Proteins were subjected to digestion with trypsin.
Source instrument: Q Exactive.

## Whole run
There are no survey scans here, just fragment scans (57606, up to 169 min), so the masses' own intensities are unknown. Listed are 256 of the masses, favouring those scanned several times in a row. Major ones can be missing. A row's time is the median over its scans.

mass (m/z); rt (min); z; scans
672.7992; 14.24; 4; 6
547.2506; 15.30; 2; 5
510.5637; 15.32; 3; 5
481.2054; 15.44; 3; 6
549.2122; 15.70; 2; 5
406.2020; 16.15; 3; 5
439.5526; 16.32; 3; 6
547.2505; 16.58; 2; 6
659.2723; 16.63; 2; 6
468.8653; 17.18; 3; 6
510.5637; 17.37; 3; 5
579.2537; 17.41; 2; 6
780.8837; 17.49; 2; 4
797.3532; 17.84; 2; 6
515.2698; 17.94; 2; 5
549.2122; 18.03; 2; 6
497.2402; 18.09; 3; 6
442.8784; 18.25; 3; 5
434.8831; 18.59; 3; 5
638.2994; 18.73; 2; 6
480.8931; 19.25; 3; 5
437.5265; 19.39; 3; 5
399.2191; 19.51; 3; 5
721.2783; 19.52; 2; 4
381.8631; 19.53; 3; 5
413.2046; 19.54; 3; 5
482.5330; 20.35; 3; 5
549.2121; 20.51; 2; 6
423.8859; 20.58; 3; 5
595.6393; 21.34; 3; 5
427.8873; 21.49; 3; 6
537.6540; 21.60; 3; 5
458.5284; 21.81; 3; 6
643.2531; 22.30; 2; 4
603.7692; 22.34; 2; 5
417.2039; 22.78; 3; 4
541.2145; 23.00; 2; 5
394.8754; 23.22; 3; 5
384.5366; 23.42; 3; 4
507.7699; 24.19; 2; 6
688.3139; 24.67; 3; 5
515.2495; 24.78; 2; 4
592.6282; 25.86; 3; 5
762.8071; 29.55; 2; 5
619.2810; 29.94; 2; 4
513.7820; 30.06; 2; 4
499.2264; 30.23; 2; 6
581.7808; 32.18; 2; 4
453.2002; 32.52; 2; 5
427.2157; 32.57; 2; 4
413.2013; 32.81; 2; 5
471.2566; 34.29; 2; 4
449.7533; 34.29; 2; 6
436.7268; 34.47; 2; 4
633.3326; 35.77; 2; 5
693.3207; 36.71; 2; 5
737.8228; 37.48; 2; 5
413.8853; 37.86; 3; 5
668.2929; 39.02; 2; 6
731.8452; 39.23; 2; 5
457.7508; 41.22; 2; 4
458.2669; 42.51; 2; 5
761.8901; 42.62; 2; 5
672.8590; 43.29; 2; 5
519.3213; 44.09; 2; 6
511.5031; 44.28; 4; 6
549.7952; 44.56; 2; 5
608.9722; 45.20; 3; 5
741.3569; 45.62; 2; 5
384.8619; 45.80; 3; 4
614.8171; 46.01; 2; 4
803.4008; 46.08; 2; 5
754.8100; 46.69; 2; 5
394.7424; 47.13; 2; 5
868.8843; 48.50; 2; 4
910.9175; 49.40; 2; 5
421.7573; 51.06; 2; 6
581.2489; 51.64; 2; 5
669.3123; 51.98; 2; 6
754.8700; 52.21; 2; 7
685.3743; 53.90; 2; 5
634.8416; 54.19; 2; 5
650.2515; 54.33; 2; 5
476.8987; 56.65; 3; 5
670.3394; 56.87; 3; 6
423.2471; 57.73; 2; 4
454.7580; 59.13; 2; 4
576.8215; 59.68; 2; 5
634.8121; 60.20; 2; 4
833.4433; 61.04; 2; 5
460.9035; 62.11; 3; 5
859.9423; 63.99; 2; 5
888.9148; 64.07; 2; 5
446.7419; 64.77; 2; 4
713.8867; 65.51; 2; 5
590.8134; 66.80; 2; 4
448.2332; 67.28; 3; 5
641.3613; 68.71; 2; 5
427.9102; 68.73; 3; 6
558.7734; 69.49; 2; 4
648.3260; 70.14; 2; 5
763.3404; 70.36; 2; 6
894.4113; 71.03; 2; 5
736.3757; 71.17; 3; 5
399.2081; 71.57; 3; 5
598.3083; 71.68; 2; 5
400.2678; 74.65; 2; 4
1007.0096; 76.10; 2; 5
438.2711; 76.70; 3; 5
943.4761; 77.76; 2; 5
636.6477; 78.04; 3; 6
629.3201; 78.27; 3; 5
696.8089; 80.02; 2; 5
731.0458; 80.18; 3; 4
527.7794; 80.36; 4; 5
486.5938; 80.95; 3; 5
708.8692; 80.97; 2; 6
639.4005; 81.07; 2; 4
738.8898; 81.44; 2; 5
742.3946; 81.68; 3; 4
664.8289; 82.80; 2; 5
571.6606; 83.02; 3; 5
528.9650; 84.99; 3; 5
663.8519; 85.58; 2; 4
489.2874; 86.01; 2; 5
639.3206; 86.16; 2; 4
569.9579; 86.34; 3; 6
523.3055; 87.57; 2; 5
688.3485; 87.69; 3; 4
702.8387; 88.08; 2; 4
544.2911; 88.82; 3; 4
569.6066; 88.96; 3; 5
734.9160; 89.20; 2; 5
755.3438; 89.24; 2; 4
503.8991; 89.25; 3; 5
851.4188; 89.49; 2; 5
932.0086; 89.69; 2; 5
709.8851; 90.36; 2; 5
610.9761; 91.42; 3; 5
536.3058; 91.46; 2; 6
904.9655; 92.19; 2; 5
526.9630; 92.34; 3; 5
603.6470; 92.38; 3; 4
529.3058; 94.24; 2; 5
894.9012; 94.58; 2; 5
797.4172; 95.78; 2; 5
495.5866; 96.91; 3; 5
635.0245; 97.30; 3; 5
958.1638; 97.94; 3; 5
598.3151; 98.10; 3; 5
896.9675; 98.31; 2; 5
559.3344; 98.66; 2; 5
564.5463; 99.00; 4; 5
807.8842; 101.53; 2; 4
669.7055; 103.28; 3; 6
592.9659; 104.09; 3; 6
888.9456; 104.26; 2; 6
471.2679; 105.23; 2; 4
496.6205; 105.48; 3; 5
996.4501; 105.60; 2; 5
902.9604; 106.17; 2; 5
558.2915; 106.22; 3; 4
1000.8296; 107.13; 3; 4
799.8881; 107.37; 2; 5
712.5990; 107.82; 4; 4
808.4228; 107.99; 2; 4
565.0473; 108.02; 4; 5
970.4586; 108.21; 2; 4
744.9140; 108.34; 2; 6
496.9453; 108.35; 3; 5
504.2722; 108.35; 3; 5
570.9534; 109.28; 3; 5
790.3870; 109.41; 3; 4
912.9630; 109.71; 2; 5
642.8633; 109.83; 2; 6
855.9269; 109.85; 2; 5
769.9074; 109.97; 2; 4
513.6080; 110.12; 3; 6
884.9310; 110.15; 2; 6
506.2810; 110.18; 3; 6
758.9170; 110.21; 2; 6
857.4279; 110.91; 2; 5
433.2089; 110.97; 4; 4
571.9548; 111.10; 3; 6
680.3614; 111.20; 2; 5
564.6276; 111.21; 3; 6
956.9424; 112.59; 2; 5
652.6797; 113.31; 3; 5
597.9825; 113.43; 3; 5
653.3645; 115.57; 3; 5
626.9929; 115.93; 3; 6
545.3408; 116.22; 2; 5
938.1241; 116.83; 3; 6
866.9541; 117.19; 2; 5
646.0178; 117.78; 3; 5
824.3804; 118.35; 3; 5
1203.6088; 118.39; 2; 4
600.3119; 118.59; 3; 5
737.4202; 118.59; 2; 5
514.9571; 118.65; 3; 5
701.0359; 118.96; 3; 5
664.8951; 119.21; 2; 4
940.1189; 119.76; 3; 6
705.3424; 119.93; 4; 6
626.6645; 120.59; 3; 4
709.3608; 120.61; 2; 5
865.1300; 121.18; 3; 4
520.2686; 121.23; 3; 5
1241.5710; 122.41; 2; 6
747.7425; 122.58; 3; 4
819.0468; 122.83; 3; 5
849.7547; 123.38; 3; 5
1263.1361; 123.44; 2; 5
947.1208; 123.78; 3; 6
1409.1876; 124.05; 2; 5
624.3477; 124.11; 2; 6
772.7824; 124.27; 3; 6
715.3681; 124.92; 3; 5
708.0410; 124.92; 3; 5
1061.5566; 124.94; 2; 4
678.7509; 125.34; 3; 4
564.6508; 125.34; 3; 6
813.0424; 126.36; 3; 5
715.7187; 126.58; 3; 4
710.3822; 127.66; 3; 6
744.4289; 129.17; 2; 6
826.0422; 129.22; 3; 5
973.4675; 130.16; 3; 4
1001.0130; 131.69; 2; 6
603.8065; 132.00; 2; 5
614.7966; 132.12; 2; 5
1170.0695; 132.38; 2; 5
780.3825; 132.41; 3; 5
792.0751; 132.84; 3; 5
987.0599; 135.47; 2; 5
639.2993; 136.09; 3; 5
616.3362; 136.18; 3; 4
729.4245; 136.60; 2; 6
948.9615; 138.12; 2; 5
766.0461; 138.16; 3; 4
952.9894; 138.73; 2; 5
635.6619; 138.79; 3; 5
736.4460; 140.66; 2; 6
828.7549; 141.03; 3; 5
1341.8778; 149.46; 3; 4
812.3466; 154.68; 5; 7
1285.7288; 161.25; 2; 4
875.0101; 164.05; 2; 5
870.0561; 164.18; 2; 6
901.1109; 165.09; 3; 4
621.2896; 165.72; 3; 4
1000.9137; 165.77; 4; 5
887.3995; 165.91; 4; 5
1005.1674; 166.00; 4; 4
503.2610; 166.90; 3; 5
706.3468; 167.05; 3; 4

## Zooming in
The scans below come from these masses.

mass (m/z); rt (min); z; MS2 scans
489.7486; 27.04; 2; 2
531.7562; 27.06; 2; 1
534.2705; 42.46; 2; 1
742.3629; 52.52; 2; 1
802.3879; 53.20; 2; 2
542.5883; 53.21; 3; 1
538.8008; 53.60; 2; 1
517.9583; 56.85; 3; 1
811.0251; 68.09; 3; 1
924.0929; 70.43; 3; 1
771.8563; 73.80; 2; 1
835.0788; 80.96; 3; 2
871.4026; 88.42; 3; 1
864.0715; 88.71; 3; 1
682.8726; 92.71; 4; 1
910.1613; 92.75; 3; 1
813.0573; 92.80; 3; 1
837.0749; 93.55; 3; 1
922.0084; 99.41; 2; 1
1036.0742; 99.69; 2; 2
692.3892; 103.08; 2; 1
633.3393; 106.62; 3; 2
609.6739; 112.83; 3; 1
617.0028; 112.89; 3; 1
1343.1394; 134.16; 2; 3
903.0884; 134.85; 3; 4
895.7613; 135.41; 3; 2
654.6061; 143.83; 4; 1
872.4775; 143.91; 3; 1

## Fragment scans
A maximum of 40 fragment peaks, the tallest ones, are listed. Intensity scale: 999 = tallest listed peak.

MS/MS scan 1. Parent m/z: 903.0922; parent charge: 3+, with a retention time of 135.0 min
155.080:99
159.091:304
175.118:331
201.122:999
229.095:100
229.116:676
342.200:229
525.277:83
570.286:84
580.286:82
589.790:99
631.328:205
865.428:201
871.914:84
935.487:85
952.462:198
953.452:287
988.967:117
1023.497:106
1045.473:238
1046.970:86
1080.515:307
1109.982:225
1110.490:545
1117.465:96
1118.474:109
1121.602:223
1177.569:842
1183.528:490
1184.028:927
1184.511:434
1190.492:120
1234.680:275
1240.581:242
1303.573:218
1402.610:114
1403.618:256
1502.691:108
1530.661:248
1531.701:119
Fragment annotation: 175.118 y1, 631.328 y5, 865.428 y7, 952.462 y8, 1023.497 y9, 1080.515 y10, 1177.569 y11, 1045.473 y18 2+, 1183.528 y20 2+, 229.116 b2, 342.200 b3, 1117.465 b9, 1402.610 b11, 580.286 y11-H2O 2+, 201.122 a2, 155.080 internal PG, 159.091 W immonium, 1118.474 b9 isotope, 1184.028 y20 2+ isotope
Possible sequences:
* DIIFENAYEWVQPGASSFGVNWR plus a sodium ion in place of a proton (+21.982 Da), site not determined 90%

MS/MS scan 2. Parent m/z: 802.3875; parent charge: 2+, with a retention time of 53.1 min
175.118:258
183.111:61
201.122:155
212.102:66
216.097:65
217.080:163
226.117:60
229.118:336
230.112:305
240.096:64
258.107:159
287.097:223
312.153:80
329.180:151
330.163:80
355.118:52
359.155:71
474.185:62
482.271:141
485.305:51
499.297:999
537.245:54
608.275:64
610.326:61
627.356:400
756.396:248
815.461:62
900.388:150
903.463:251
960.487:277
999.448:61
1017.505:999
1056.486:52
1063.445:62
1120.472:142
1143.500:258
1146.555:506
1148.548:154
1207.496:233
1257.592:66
Fragment annotation: 175.118 y1, 499.297 y4, 627.356 y5, 756.396 y6, 903.463 y7, 960.487 y8, 1017.505 y9, 1146.555 y10, 229.118 b2, 330.163 b3, 482.271 y4-NH3, 610.326 y5-NH3, 1257.592 y11-NH3, 312.153 b3-H2O, 201.122 a2, 212.102 internal TQ-H2O, 217.080 internal DT, 226.117 internal QP, 230.112 internal TQ, 240.096 internal QE-H2O, 258.107 internal QE, 359.155 internal TQE
Possible sequences:
* IDTQEGGFEQPQVR 99%

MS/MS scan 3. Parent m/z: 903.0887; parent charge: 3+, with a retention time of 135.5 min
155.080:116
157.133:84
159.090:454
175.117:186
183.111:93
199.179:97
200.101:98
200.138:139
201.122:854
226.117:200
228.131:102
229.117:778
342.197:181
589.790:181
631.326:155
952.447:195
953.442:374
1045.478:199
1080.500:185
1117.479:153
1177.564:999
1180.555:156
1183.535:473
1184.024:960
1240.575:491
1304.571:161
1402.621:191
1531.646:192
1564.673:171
Fragment annotation: 175.117 y1, 631.326 y5, 952.447 y8, 1080.500 y10, 1177.564 y11, 1045.478 y18 2+, 1183.535 y20 2+, 229.117 b2, 342.197 b3, 1117.479 b9, 1402.621 b11, 201.122 a2, 155.080 internal PG, 200.138 internal VQ-CO, 226.117 internal QP, 228.131 internal VQ, 159.090 W immonium
Possible sequences:
* DIIFENAYEWVQPGASSFGVNWR plus a sodium ion in place of a proton (+21.982 Da), site not determined 40%
* anything else 60%

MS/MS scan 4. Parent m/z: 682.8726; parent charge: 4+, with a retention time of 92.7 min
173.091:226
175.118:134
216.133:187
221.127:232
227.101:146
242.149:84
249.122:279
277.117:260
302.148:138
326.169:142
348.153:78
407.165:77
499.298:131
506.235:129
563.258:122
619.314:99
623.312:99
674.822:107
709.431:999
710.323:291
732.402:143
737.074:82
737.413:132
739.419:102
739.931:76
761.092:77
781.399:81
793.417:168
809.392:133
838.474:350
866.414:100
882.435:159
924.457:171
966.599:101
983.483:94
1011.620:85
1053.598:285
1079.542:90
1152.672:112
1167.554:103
Fragment annotation: 175.118 y1, 499.298 y5, 709.431 y7, 838.474 y8, 1053.598 y10, 1152.672 y11, 739.419 y14 2+, 737.074 y21 3+, 173.091 b2, 302.148 b3-H2O, 326.169 internal PEV, 348.153 internal FEA, 407.165 internal PGDH, 506.235 internal PGDHV, 619.314 internal PGDHVI, 737.413 y21 3+ isotope
Possible sequences:
* ATFEAPGDHVILPEVVSKEPLGPAVR 90%

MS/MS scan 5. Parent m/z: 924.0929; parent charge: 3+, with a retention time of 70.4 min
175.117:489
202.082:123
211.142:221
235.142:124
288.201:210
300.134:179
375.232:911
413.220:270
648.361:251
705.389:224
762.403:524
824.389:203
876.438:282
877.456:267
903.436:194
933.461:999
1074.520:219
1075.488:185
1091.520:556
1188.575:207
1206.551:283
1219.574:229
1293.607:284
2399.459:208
Fragment annotation: 175.117 y1, 288.201 y2, 375.232 y3, 648.361 y6, 705.389 y7, 762.403 y8, 876.438 y9, 933.461 y10, 1206.551 y13, 1293.607 y14, 211.142 b2, 413.220 b4, 903.436 b9, 1091.520 b11, 1219.574 b12, 1074.520 y12-NH3, 1188.575 y13-H2O, 202.082 internal NS, 300.134 internal PMA
Possible sequences:
* LPMAGQGTFSTQGNSSDGTGNGGSSVSLR 99%

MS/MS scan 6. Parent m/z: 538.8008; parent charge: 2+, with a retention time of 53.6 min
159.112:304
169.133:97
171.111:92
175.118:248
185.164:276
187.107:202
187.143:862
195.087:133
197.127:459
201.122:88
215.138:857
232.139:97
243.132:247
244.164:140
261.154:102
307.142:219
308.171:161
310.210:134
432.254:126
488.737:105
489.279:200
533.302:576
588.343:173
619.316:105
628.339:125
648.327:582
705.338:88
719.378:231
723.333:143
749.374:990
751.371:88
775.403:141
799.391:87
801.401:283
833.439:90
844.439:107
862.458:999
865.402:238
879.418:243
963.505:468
Fragment annotation: 175.118 y1, 232.139 y2, 432.254 y4, 533.302 y5, 648.327 y6, 749.374 y7, 862.458 y8, 963.505 y9, 215.138 b2, 844.439 y8-H2O, 197.127 b2-H2O, 310.210 b3-H2O, 187.143 a2, 201.122 internal TV
Possible sequences:
* ITLTDTTVGR 99%

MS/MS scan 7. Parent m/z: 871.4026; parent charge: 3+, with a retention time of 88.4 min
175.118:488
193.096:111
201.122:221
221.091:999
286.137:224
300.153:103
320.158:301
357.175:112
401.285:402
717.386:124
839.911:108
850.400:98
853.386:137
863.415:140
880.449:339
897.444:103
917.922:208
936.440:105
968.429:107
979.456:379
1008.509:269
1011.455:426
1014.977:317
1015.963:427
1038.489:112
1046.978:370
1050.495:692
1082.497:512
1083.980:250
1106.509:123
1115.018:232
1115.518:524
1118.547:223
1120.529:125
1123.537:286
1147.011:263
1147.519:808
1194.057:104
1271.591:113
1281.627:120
Fragment annotation: no assignments
Possible sequences: unidentified

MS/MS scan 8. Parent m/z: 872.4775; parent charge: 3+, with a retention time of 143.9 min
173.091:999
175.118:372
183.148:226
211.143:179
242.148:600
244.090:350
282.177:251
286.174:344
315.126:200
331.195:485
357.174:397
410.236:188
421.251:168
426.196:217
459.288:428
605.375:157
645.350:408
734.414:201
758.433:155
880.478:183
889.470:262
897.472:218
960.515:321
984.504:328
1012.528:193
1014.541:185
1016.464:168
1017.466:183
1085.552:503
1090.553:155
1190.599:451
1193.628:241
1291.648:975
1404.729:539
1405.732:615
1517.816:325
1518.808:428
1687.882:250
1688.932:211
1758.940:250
Fragment annotation: 331.195 y3, 459.288 y4, 645.350 y6, 758.433 y7, 889.470 y8, 960.515 y9, 1190.599 y11, 1291.648 y12, 1404.729 y13, 1517.816 y14, 1758.940 y17, 173.091 b2, 286.174 b3, 1193.628 b13-H2O, 242.148 internal LQ, 244.090 internal QD, 315.126 internal QDA, 357.174 internal LQD, 1405.732 y13 isotope, 1518.808 y14 isotope
Possible sequences:
* TALQDAASVAGLLITTEAMIADKPSK 90%

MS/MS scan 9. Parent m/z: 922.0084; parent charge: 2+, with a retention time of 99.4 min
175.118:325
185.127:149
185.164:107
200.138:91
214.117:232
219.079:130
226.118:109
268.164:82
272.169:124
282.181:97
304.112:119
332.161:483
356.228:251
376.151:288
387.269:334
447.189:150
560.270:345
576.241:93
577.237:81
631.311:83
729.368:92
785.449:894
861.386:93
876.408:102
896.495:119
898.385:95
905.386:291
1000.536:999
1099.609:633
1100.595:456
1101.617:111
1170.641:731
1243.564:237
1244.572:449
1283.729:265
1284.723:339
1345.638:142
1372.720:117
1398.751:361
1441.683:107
Fragment annotation: 175.118 y1, 387.269 y3, 785.449 y7, 1000.536 y9, 1099.609 y10, 1170.641 y11, 1283.729 y12, 1398.751 y13, 185.127 b2, 332.161 b3, 560.270 b5, 268.164 b3-CH4SO, 219.079 internal AM[Oxidation], 226.118 internal QP, 376.151 internal M[Oxidation]LD, 447.189 internal AM[Oxidation]LD, 1284.723 y12 isotope
Possible sequences:
* IAM[Oxidation]LDLAVSQPSVDVLR 90%

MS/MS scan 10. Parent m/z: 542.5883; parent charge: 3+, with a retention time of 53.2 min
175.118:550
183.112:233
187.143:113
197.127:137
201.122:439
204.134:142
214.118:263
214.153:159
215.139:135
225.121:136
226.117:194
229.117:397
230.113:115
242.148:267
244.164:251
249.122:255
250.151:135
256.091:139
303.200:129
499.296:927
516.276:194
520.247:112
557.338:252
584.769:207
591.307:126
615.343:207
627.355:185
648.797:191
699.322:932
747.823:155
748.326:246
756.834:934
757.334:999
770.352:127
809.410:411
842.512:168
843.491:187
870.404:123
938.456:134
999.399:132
Relative to scan 2, this peptide measures about 21.98 Da heavier. The peaks in common include scan 2's b2, y1, y4 and y5.
Fragment annotation: 175.118 y1, 499.296 y4, 250.151 y4 2+, 627.355 y5, 584.769 y10 2+, 648.797 y11 2+, 699.322 y12 2+, 756.834 y13 2+, 229.117 b2, 999.399 b9, 747.823 y13-H2O 2+, 748.326 y13-NH3 2+, 201.122 a2, 226.117 internal QP, 230.113 internal TQ, 757.334 y13 2+ isotope
Possible sequences:
* IDTQEGGFEQPQVR + a sodium ion in place of a proton (+21.982 Da) (site open) 90%

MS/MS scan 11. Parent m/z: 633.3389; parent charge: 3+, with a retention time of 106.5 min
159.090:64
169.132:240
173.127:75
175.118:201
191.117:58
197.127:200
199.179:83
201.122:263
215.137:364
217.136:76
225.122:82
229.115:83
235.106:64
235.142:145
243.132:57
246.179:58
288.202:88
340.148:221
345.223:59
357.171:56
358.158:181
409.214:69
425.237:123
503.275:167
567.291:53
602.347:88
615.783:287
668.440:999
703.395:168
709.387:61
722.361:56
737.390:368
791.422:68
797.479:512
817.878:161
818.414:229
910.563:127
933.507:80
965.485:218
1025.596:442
Fragment annotation: 246.179 y2, 503.275 y5, 602.347 y6, 703.395 y7, 818.414 y8, 965.485 y9, 791.422 y15 2+, 567.291 b6, 737.390 b8, 933.507 b10, 409.214 internal THLG
Possible sequences:
* GGTTHLGLPVFDTVADAVK 99%

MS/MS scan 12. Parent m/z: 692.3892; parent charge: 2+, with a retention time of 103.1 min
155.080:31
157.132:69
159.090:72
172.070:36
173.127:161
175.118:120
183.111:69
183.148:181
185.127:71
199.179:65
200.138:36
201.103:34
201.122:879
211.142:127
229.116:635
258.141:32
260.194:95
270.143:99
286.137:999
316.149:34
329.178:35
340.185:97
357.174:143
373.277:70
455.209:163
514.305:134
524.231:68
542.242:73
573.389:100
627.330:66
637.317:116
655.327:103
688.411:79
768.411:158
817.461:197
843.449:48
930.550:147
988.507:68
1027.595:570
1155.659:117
Fragment annotation: 260.194 y2, 373.277 y3, 573.389 y5, 688.411 y6, 817.461 y7, 930.550 y8, 1027.595 y9, 514.305 y9 2+, 1155.659 y11, 229.116 b2, 286.137 b3, 357.174 b4, 201.122 a2, 258.141 a3, 329.178 a4, 183.148 internal PL-CO, 211.142 internal PL, 316.149 internal DSI, 340.185 internal PLE, 455.209 internal PLED, 542.242 internal PLEDS, 655.327 internal PLEDSI
Possible sequences:
* DLGAPLEDSILIK 99%

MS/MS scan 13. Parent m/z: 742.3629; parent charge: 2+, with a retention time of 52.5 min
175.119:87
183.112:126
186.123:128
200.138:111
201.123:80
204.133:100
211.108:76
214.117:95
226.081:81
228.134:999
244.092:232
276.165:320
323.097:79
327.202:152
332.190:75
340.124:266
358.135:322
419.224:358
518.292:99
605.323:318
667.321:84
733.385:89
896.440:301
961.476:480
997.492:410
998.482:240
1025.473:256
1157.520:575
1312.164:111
Fragment annotation: 204.133 y2, 332.190 y4, 419.224 y5, 518.292 y6, 605.323 y7, 733.385 y8, 896.440 y9, 997.492 y10, 1157.520 y11, 228.134 b2, 327.202 b3, 186.123 y2-H2O, 211.108 b2-NH3, 200.138 a2, 214.117 internal NV
Possible sequences:
* INVC[Carbamidomethyl]TYQSVSGAGK 99%

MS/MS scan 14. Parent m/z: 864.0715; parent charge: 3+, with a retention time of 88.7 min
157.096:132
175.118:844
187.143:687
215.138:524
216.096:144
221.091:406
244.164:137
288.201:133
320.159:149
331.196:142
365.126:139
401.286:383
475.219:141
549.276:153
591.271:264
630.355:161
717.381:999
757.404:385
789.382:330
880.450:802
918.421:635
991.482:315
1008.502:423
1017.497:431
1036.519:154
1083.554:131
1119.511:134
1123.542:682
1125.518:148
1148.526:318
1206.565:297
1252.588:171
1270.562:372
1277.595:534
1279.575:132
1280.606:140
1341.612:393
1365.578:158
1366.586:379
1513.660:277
Fragment annotation: 175.118 y1, 288.201 y2, 401.286 y3, 630.355 y5, 717.381 y6, 880.450 y7, 1008.502 y8, 1123.542 y9, 1270.562 y10, 1341.612 y11, 221.091 b2, 320.159 b3, 591.271 b6, 991.482 y8-NH3, 1206.565 y10-CH4SO, 1119.511 b12-NH3, 157.096 internal GV, 216.096 internal NT
Possible sequences:
* YGVEAASTANTALAM[Oxidation]DQYSNDLLR 99%

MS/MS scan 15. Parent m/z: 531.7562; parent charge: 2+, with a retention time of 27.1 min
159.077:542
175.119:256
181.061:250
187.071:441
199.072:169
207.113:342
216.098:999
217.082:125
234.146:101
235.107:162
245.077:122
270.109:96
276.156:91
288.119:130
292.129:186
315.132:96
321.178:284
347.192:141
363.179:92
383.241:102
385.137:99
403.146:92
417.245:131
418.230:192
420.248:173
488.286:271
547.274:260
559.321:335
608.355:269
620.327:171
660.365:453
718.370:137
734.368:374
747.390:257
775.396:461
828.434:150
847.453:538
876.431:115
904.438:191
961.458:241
Fragment annotation: 175.119 y1, 417.245 y3, 488.286 y4, 559.321 y5, 660.365 y6, 775.396 y7, 904.438 y8, 961.458 y9, 159.077 b2, 288.119 b3, 403.146 b4, 270.109 b3-H2O, 385.137 b4-H2O
Possible sequences:
* TGEDTAAIER 99%

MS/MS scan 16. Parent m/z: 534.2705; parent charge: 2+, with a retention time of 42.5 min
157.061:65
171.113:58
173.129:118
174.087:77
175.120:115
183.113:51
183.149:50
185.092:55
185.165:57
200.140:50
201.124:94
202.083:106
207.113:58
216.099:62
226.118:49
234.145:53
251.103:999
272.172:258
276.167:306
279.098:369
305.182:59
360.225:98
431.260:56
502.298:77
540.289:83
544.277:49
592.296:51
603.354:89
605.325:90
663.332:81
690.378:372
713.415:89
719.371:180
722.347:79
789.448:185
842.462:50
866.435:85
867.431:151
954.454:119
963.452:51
Fragment annotation: 360.225 y3, 431.260 y4, 502.298 y5, 603.354 y6, 690.378 y7, 789.448 y8, 279.098 b2, 251.103 a2
Possible sequences:
* DYVSTAANVK 95%

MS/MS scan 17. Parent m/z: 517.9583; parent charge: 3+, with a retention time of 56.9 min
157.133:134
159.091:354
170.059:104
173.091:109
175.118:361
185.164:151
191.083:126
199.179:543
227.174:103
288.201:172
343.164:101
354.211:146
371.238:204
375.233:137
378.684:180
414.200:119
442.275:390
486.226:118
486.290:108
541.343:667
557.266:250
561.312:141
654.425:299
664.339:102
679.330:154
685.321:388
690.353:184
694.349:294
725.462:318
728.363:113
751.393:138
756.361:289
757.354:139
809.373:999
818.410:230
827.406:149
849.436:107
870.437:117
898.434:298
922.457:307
Fragment annotation: 175.118 y1, 371.238 y3, 442.275 y4, 541.343 y5, 654.425 y6, 725.462 y7, 486.226 b4, 557.266 b5, 685.321 b6, 343.164 b6 2+, 756.361 b7, 378.684 b7 2+, 827.406 b8, 414.200 b8 2+, 898.434 b9, 354.211 y3-NH3, 728.363 a7, 870.437 a9
Possible sequences:
* REEAAQAAALVAPVR 99%

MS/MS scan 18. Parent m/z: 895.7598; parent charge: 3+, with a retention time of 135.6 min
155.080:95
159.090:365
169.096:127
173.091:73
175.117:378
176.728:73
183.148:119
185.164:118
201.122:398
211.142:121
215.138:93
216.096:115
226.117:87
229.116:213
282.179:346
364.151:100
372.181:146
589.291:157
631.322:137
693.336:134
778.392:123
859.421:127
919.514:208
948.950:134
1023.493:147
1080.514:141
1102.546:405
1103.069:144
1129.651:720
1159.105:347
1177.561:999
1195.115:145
Against scan 1, this peptide measures about 22.00 Da lighter. Shared peaks include that scan's b2, y1, y5, y9, y10 and y11.
Fragment annotation: 175.117 y1, 631.322 y5, 778.392 y6, 1023.493 y9, 1080.514 y10, 1177.561 y11, 589.291 y11 2+, 229.116 b2, 201.122 a2, 155.080 internal PG, 216.096 internal GAS, 226.117 internal QP, 159.090 W immonium
Possible sequences:
* DIIFENAYEWVQPGASSFGVNWR 90%

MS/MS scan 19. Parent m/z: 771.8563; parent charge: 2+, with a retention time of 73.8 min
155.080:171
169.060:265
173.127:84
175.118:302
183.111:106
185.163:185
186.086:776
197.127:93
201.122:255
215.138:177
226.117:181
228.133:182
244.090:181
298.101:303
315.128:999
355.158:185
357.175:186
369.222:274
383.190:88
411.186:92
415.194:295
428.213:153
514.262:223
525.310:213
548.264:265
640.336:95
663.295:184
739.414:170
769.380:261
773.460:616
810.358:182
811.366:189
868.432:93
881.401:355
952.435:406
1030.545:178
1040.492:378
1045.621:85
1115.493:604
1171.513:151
Fragment annotation: 548.264 y5, 663.295 y6, 810.358 y7, 881.401 y8, 952.435 y9, 1115.493 y10, 186.086 b2, 315.128 b3, 428.213 b4, 169.060 b2-NH3, 298.101 b3-NH3, 411.186 b4-NH3, 244.090 internal NE, 357.175 internal NEI, 811.366 y7 isotope
Possible sequences:
* ANEIYAAFDSNAEK 99%

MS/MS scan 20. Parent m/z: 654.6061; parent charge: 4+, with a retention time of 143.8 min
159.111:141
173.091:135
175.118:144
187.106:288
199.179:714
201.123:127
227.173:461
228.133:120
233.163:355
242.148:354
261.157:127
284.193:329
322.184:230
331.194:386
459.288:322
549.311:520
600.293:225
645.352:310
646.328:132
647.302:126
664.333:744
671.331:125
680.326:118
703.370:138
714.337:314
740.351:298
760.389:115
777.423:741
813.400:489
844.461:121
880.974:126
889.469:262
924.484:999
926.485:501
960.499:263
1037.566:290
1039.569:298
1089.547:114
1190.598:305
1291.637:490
Same neutral mass as scan 8, at another charge and at about the same time. Shared peaks include scan 8's b2, y3, y4, y6, y8, y11 and y12.
Fragment annotation: 331.194 y3, 459.288 y4, 645.352 y6, 889.469 y8, 1089.547 y10, 1190.598 y11, 1291.637 y12, 646.328 y12 2+, 844.461 y16 2+, 173.091 b2, 600.293 b6, 671.331 b7, 740.351 b8-H2O, 228.133 internal VAG, 242.148 internal AGL, 284.193 internal GLL
Possible sequences:
* TALQDAASVAGLLITTEAMIADKPSK 90%

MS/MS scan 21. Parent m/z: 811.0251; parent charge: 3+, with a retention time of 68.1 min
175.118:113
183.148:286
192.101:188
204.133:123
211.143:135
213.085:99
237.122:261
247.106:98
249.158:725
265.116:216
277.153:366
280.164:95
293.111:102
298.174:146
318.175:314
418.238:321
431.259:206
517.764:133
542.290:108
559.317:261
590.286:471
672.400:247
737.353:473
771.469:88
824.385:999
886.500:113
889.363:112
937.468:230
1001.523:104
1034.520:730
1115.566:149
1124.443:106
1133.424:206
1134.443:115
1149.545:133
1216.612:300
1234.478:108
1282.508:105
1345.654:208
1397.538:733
Fragment annotation: 175.118 y1, 418.238 y4, 590.286 y6, 737.353 y7, 824.385 y8, 937.468 y9, 1034.520 y10, 517.764 y10 2+, 1149.545 y11, 265.116 b2, 1124.443 b9, 1282.508 b11, 1397.538 b12, 247.106 b2-H2O, 237.122 a2, 183.148 internal PL-CO, 211.143 internal PL, 213.085 internal DP, 280.164 internal PLS-H2O, 298.174 internal PLS
Possible sequences:
* YTEDDRESQSADPLSFGDTAAR 90%

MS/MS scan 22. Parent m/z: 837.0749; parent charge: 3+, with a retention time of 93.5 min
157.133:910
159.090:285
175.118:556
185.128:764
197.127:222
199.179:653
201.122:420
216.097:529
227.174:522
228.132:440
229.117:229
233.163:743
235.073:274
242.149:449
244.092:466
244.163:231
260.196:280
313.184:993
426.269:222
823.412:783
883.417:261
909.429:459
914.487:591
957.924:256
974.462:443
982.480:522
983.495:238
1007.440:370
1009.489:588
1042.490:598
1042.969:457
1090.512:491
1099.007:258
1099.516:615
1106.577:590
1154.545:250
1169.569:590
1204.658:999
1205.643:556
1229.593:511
Fragment annotation: 1042.490 y20 2+, 1099.007 y21 2+, 185.128 b2, 313.184 b3, 426.269 b4, 909.429 y8-H2O, 1090.512 y21-NH3 2+, 1154.545 y22-NH3 2+, 157.133 a2, 1099.516 y21 2+ isotope
Possible sequences:
* ALQLAVEHLNGQGDGGMLNTFSSK plus a sodium ion in place of a proton (+21.982 Da), site not determined 40%
* anything else 60%

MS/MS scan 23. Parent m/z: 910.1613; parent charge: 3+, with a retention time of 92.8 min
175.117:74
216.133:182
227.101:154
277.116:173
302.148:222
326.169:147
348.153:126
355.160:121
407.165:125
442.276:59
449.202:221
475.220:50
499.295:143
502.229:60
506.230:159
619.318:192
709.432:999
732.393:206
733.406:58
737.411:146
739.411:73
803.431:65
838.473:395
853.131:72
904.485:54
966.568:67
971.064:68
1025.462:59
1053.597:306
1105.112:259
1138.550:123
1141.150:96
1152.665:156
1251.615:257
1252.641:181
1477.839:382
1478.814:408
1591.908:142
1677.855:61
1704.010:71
The same neutral mass as scan 4, at another charge and at about the same time. The peaks in common include scan 4's y1, y5, y7, y8, y10, y11 and y14 2+.
Fragment annotation: 175.117 y1, 442.276 y4, 499.295 y5, 709.432 y7, 838.473 y8, 966.568 y9, 1053.597 y10, 1152.665 y11, 1477.839 y14, 739.411 y14 2+, 1704.010 y16, 1105.112 y21 2+, 449.202 b4, 1025.462 b10, 1138.550 b11, 1251.615 b12, 302.148 b3-H2O, 502.229 b5-H2O, 904.485 prec-NH3 3+, 216.133 internal SK, 227.101 internal PE, 277.116 internal FE, 326.169 internal PEV, 348.153 internal FEA, 355.160 internal EAPG, 407.165 internal PGDH, 506.230 internal PGDHV, 619.318 internal PGDHVI
Possible sequences:
* ATFEAPGDHVILPEVVSKEPLGPAVR 99%

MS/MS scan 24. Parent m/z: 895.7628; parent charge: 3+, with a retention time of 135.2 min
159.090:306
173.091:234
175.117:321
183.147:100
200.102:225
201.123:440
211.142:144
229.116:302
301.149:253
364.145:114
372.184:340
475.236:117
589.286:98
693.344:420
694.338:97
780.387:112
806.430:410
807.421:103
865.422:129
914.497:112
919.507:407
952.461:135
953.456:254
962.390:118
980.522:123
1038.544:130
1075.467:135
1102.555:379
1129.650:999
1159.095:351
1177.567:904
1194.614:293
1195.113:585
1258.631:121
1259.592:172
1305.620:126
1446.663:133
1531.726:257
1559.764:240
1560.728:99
The same precursor as scan 18 and at about the same time. Shared peaks include scan 18's b2, y1, y11 and y11 2+.
Fragment annotation: 175.117 y1, 475.236 y3, 865.422 y7, 952.461 y8, 1177.567 y11, 589.286 y11 2+, 1305.620 y12, 229.116 b2, 694.338 y13-NH3 2+, 201.123 a2, 364.145 internal AYE, 159.090 W immonium
Possible sequences:
* DIIFENAYEWVQPGASSFGVNWR 90%

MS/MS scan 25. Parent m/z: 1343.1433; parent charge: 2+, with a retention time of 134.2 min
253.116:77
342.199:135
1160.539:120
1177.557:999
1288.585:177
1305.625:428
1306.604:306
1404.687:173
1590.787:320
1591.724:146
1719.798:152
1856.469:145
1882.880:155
Fragment annotation: 1177.557 y11, 1305.625 y12, 1404.687 y13, 1590.787 y14, 1719.798 y15, 1882.880 y16, 342.199 b3, 1160.539 y11-NH3, 1288.585 y12-NH3
Possible sequences:
* DIIFENAYEWVQPGASSFGVNWR 90%

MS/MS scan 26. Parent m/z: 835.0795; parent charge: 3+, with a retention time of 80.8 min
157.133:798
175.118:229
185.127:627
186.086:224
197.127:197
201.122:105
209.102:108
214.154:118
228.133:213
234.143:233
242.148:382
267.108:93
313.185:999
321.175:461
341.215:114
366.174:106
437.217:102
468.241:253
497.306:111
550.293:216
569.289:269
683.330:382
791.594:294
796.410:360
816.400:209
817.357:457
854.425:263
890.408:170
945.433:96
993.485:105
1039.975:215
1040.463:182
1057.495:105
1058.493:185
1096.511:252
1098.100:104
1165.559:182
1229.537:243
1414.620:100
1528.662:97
Fragment annotation: 234.143 y2, 321.175 y3, 468.241 y4, 569.289 y5, 683.330 y6, 796.410 y7, 1057.495 y10, 1229.537 y12, 1414.620 y14, 1528.662 y15, 185.127 b2, 313.185 b3, 497.306 b5, 1040.463 y10-NH3, 157.133 a2, 186.086 internal GQ, 214.154 internal LQ-CO, 228.133 internal LN, 242.148 internal LQ, 267.108 internal EH, 366.174 internal VEH
Possible sequences:
* ALQLAVEHLNGQGDGGM[Oxidation]LNTFSSK 99%

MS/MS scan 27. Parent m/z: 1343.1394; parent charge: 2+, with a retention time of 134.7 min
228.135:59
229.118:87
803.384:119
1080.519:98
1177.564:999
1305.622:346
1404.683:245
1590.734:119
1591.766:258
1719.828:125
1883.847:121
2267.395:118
The same neutral mass as scan 24, in a different charge state. Recurring here: that scan's b2, y11 and y12.
Fragment annotation: 1080.519 y10, 1177.564 y11, 1305.622 y12, 1404.683 y13, 1719.828 y15, 229.118 b2, 803.384 b7
Possible sequences:
* DIIFENAYEWVQPGASSFGVNWR 90%

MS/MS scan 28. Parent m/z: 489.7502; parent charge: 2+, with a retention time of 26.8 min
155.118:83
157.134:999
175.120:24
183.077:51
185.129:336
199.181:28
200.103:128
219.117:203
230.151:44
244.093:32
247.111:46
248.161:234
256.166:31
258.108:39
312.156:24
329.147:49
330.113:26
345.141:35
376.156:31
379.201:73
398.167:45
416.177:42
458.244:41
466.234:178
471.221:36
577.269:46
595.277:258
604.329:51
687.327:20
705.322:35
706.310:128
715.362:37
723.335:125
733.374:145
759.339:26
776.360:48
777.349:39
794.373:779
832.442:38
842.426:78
Fragment annotation: 248.161 y2, 379.201 y3, 466.234 y4, 595.277 y5, 723.335 y6, 794.373 y7, 185.129 b2, 256.166 b3, 230.151 y2-H2O, 577.269 y5-H2O, 705.322 y6-H2O, 706.310 y6-NH3, 776.360 y7-H2O, 777.349 y7-NH3, 157.134 a2, 200.103 internal AQ, 258.108 internal QE, 329.147 internal AQE, 345.141 internal QES, 416.177 internal AQES
Possible sequences:
* AIAQESMTK 95%

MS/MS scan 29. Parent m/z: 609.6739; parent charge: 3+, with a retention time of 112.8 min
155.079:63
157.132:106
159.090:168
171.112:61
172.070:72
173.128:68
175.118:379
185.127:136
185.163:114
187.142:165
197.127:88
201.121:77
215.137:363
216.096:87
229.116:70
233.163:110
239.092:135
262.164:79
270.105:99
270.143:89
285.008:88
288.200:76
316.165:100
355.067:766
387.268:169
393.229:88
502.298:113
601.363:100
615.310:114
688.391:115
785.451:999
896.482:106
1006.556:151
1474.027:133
Compared with scan 9, this peptide measures about 16.00 Da lighter. Shared peaks include scan 9's b2, y1, y3 and y7. Moved by the same mass: scan 9's b3 to 316.165.
Fragment annotation: 175.118 y1, 288.200 y2, 387.268 y3, 502.298 y4, 601.363 y5, 688.391 y6, 785.451 y7, 393.229 y7 2+, 185.127 b2, 316.165 b3, 896.482 b9-H2O, 157.132 a2, 171.112 internal AV, 201.121 internal LD-CO, 216.096 internal SQ, 229.116 internal LD
Possible sequences:
* IAMLDLAVSQPSVDVLR 99%

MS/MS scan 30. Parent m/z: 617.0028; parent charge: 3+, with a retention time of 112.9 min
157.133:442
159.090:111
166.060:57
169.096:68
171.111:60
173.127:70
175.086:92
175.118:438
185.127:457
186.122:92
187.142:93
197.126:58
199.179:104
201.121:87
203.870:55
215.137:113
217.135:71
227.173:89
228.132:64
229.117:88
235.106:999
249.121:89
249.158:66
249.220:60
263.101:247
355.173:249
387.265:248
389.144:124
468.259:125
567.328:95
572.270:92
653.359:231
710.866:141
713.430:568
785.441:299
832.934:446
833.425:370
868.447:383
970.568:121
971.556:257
Fragment annotation: no assignments
Possible sequences: unassigned

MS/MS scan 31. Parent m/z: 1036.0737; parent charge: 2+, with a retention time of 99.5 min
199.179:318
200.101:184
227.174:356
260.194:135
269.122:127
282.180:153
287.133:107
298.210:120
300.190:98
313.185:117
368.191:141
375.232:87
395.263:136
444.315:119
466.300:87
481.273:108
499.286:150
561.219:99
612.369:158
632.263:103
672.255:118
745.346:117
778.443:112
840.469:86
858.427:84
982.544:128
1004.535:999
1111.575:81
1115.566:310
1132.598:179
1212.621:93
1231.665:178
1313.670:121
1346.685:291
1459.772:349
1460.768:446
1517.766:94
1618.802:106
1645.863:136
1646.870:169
Fragment annotation: 260.194 y2, 444.315 y4, 778.443 y7, 1004.535 y9, 1132.598 y10, 1231.665 y11, 1346.685 y12, 1459.772 y13, 1645.863 y15, 227.174 b2, 298.210 b3, 612.369 b6, 840.469 b8, 1115.566 y10-NH3, 199.179 a2, 200.101 internal AQ, 269.122 internal AQS-H2O, 282.180 internal SVL-H2O, 287.133 internal AQS, 300.190 internal SVL, 313.185 internal IAQ, 632.263 internal PEGNYA, 1460.768 y13 isotope, 1646.870 y15 isotope
Possible sequences:
* IIAQSVLDVQPEGNYAIIK 99%

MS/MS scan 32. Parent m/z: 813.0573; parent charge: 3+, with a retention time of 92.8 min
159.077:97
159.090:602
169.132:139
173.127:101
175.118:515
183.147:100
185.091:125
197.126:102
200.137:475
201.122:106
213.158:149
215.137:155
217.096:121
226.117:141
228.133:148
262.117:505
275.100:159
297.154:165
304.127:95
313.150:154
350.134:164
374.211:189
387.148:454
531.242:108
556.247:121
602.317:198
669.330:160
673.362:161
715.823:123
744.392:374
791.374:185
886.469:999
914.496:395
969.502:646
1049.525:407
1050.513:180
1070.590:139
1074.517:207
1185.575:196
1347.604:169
Fragment annotation: 175.118 y1, 374.211 y4, 602.317 y6, 673.362 y7, 744.392 y8, 969.502 y10, 1185.575 y12, 350.134 b3, 275.100 b2-H2O, 297.154 internal PQA
Possible sequences:
* EYGLPVSDGYAVDTPQAAVEAAGR at M+1 90%

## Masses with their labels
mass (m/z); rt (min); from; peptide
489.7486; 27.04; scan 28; AIAQESMTK
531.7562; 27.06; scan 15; TGEDTAAIER
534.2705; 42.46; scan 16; DYVSTAANVK
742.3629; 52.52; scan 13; INVC[Carbamidomethyl]TYQSVSGAGK
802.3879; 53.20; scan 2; IDTQEGGFEQPQVR
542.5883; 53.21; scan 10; IDTQEGGFEQPQVR with a sodium ion in place of a proton (+21.982 Da); the site is not settled
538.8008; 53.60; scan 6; ITLTDTTVGR
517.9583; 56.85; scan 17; REEAAQAAALVAPVR
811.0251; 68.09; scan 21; YTEDDRESQSADPLSFGDTAAR
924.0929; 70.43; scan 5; LPMAGQGTFSTQGNSSDGTGNGGSSVSLR
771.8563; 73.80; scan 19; ANEIYAAFDSNAEK
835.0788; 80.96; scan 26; ALQLAVEHLNGQGDGGM[Oxidation]LNTFSSK
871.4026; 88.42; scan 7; unknown
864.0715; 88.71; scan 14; YGVEAASTANTALAM[Oxidation]DQYSNDLLR
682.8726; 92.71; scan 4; ATFEAPGDHVILPEVVSKEPLGPAVR
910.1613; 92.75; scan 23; ATFEAPGDHVILPEVVSKEPLGPAVR
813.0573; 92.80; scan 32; EYGLPVSDGYAVDTPQAAVEAAGR at M+1
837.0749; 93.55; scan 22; ALQLAVEHLNGQGDGGMLNTFSSK and a sodium ion in place of a proton (+21.982 Da), position not fixed by the fragments (only a guess)
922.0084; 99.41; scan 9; IAM[Oxidation]LDLAVSQPSVDVLR
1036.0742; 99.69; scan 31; IIAQSVLDVQPEGNYAIIK
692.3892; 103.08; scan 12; DLGAPLEDSILIK
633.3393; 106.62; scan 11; GGTTHLGLPVFDTVADAVK
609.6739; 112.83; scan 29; IAMLDLAVSQPSVDVLR
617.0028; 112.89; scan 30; unknown
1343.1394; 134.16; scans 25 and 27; DIIFENAYEWVQPGASSFGVNWR
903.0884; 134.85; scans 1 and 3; DIIFENAYEWVQPGASSFGVNWR with a sodium ion in place of a proton (+21.982 Da); the site is not settled
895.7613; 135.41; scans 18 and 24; DIIFENAYEWVQPGASSFGVNWR
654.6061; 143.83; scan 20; TALQDAASVAGLLITTEAMIADKPSK
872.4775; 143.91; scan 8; TALQDAASVAGLLITTEAMIADKPSK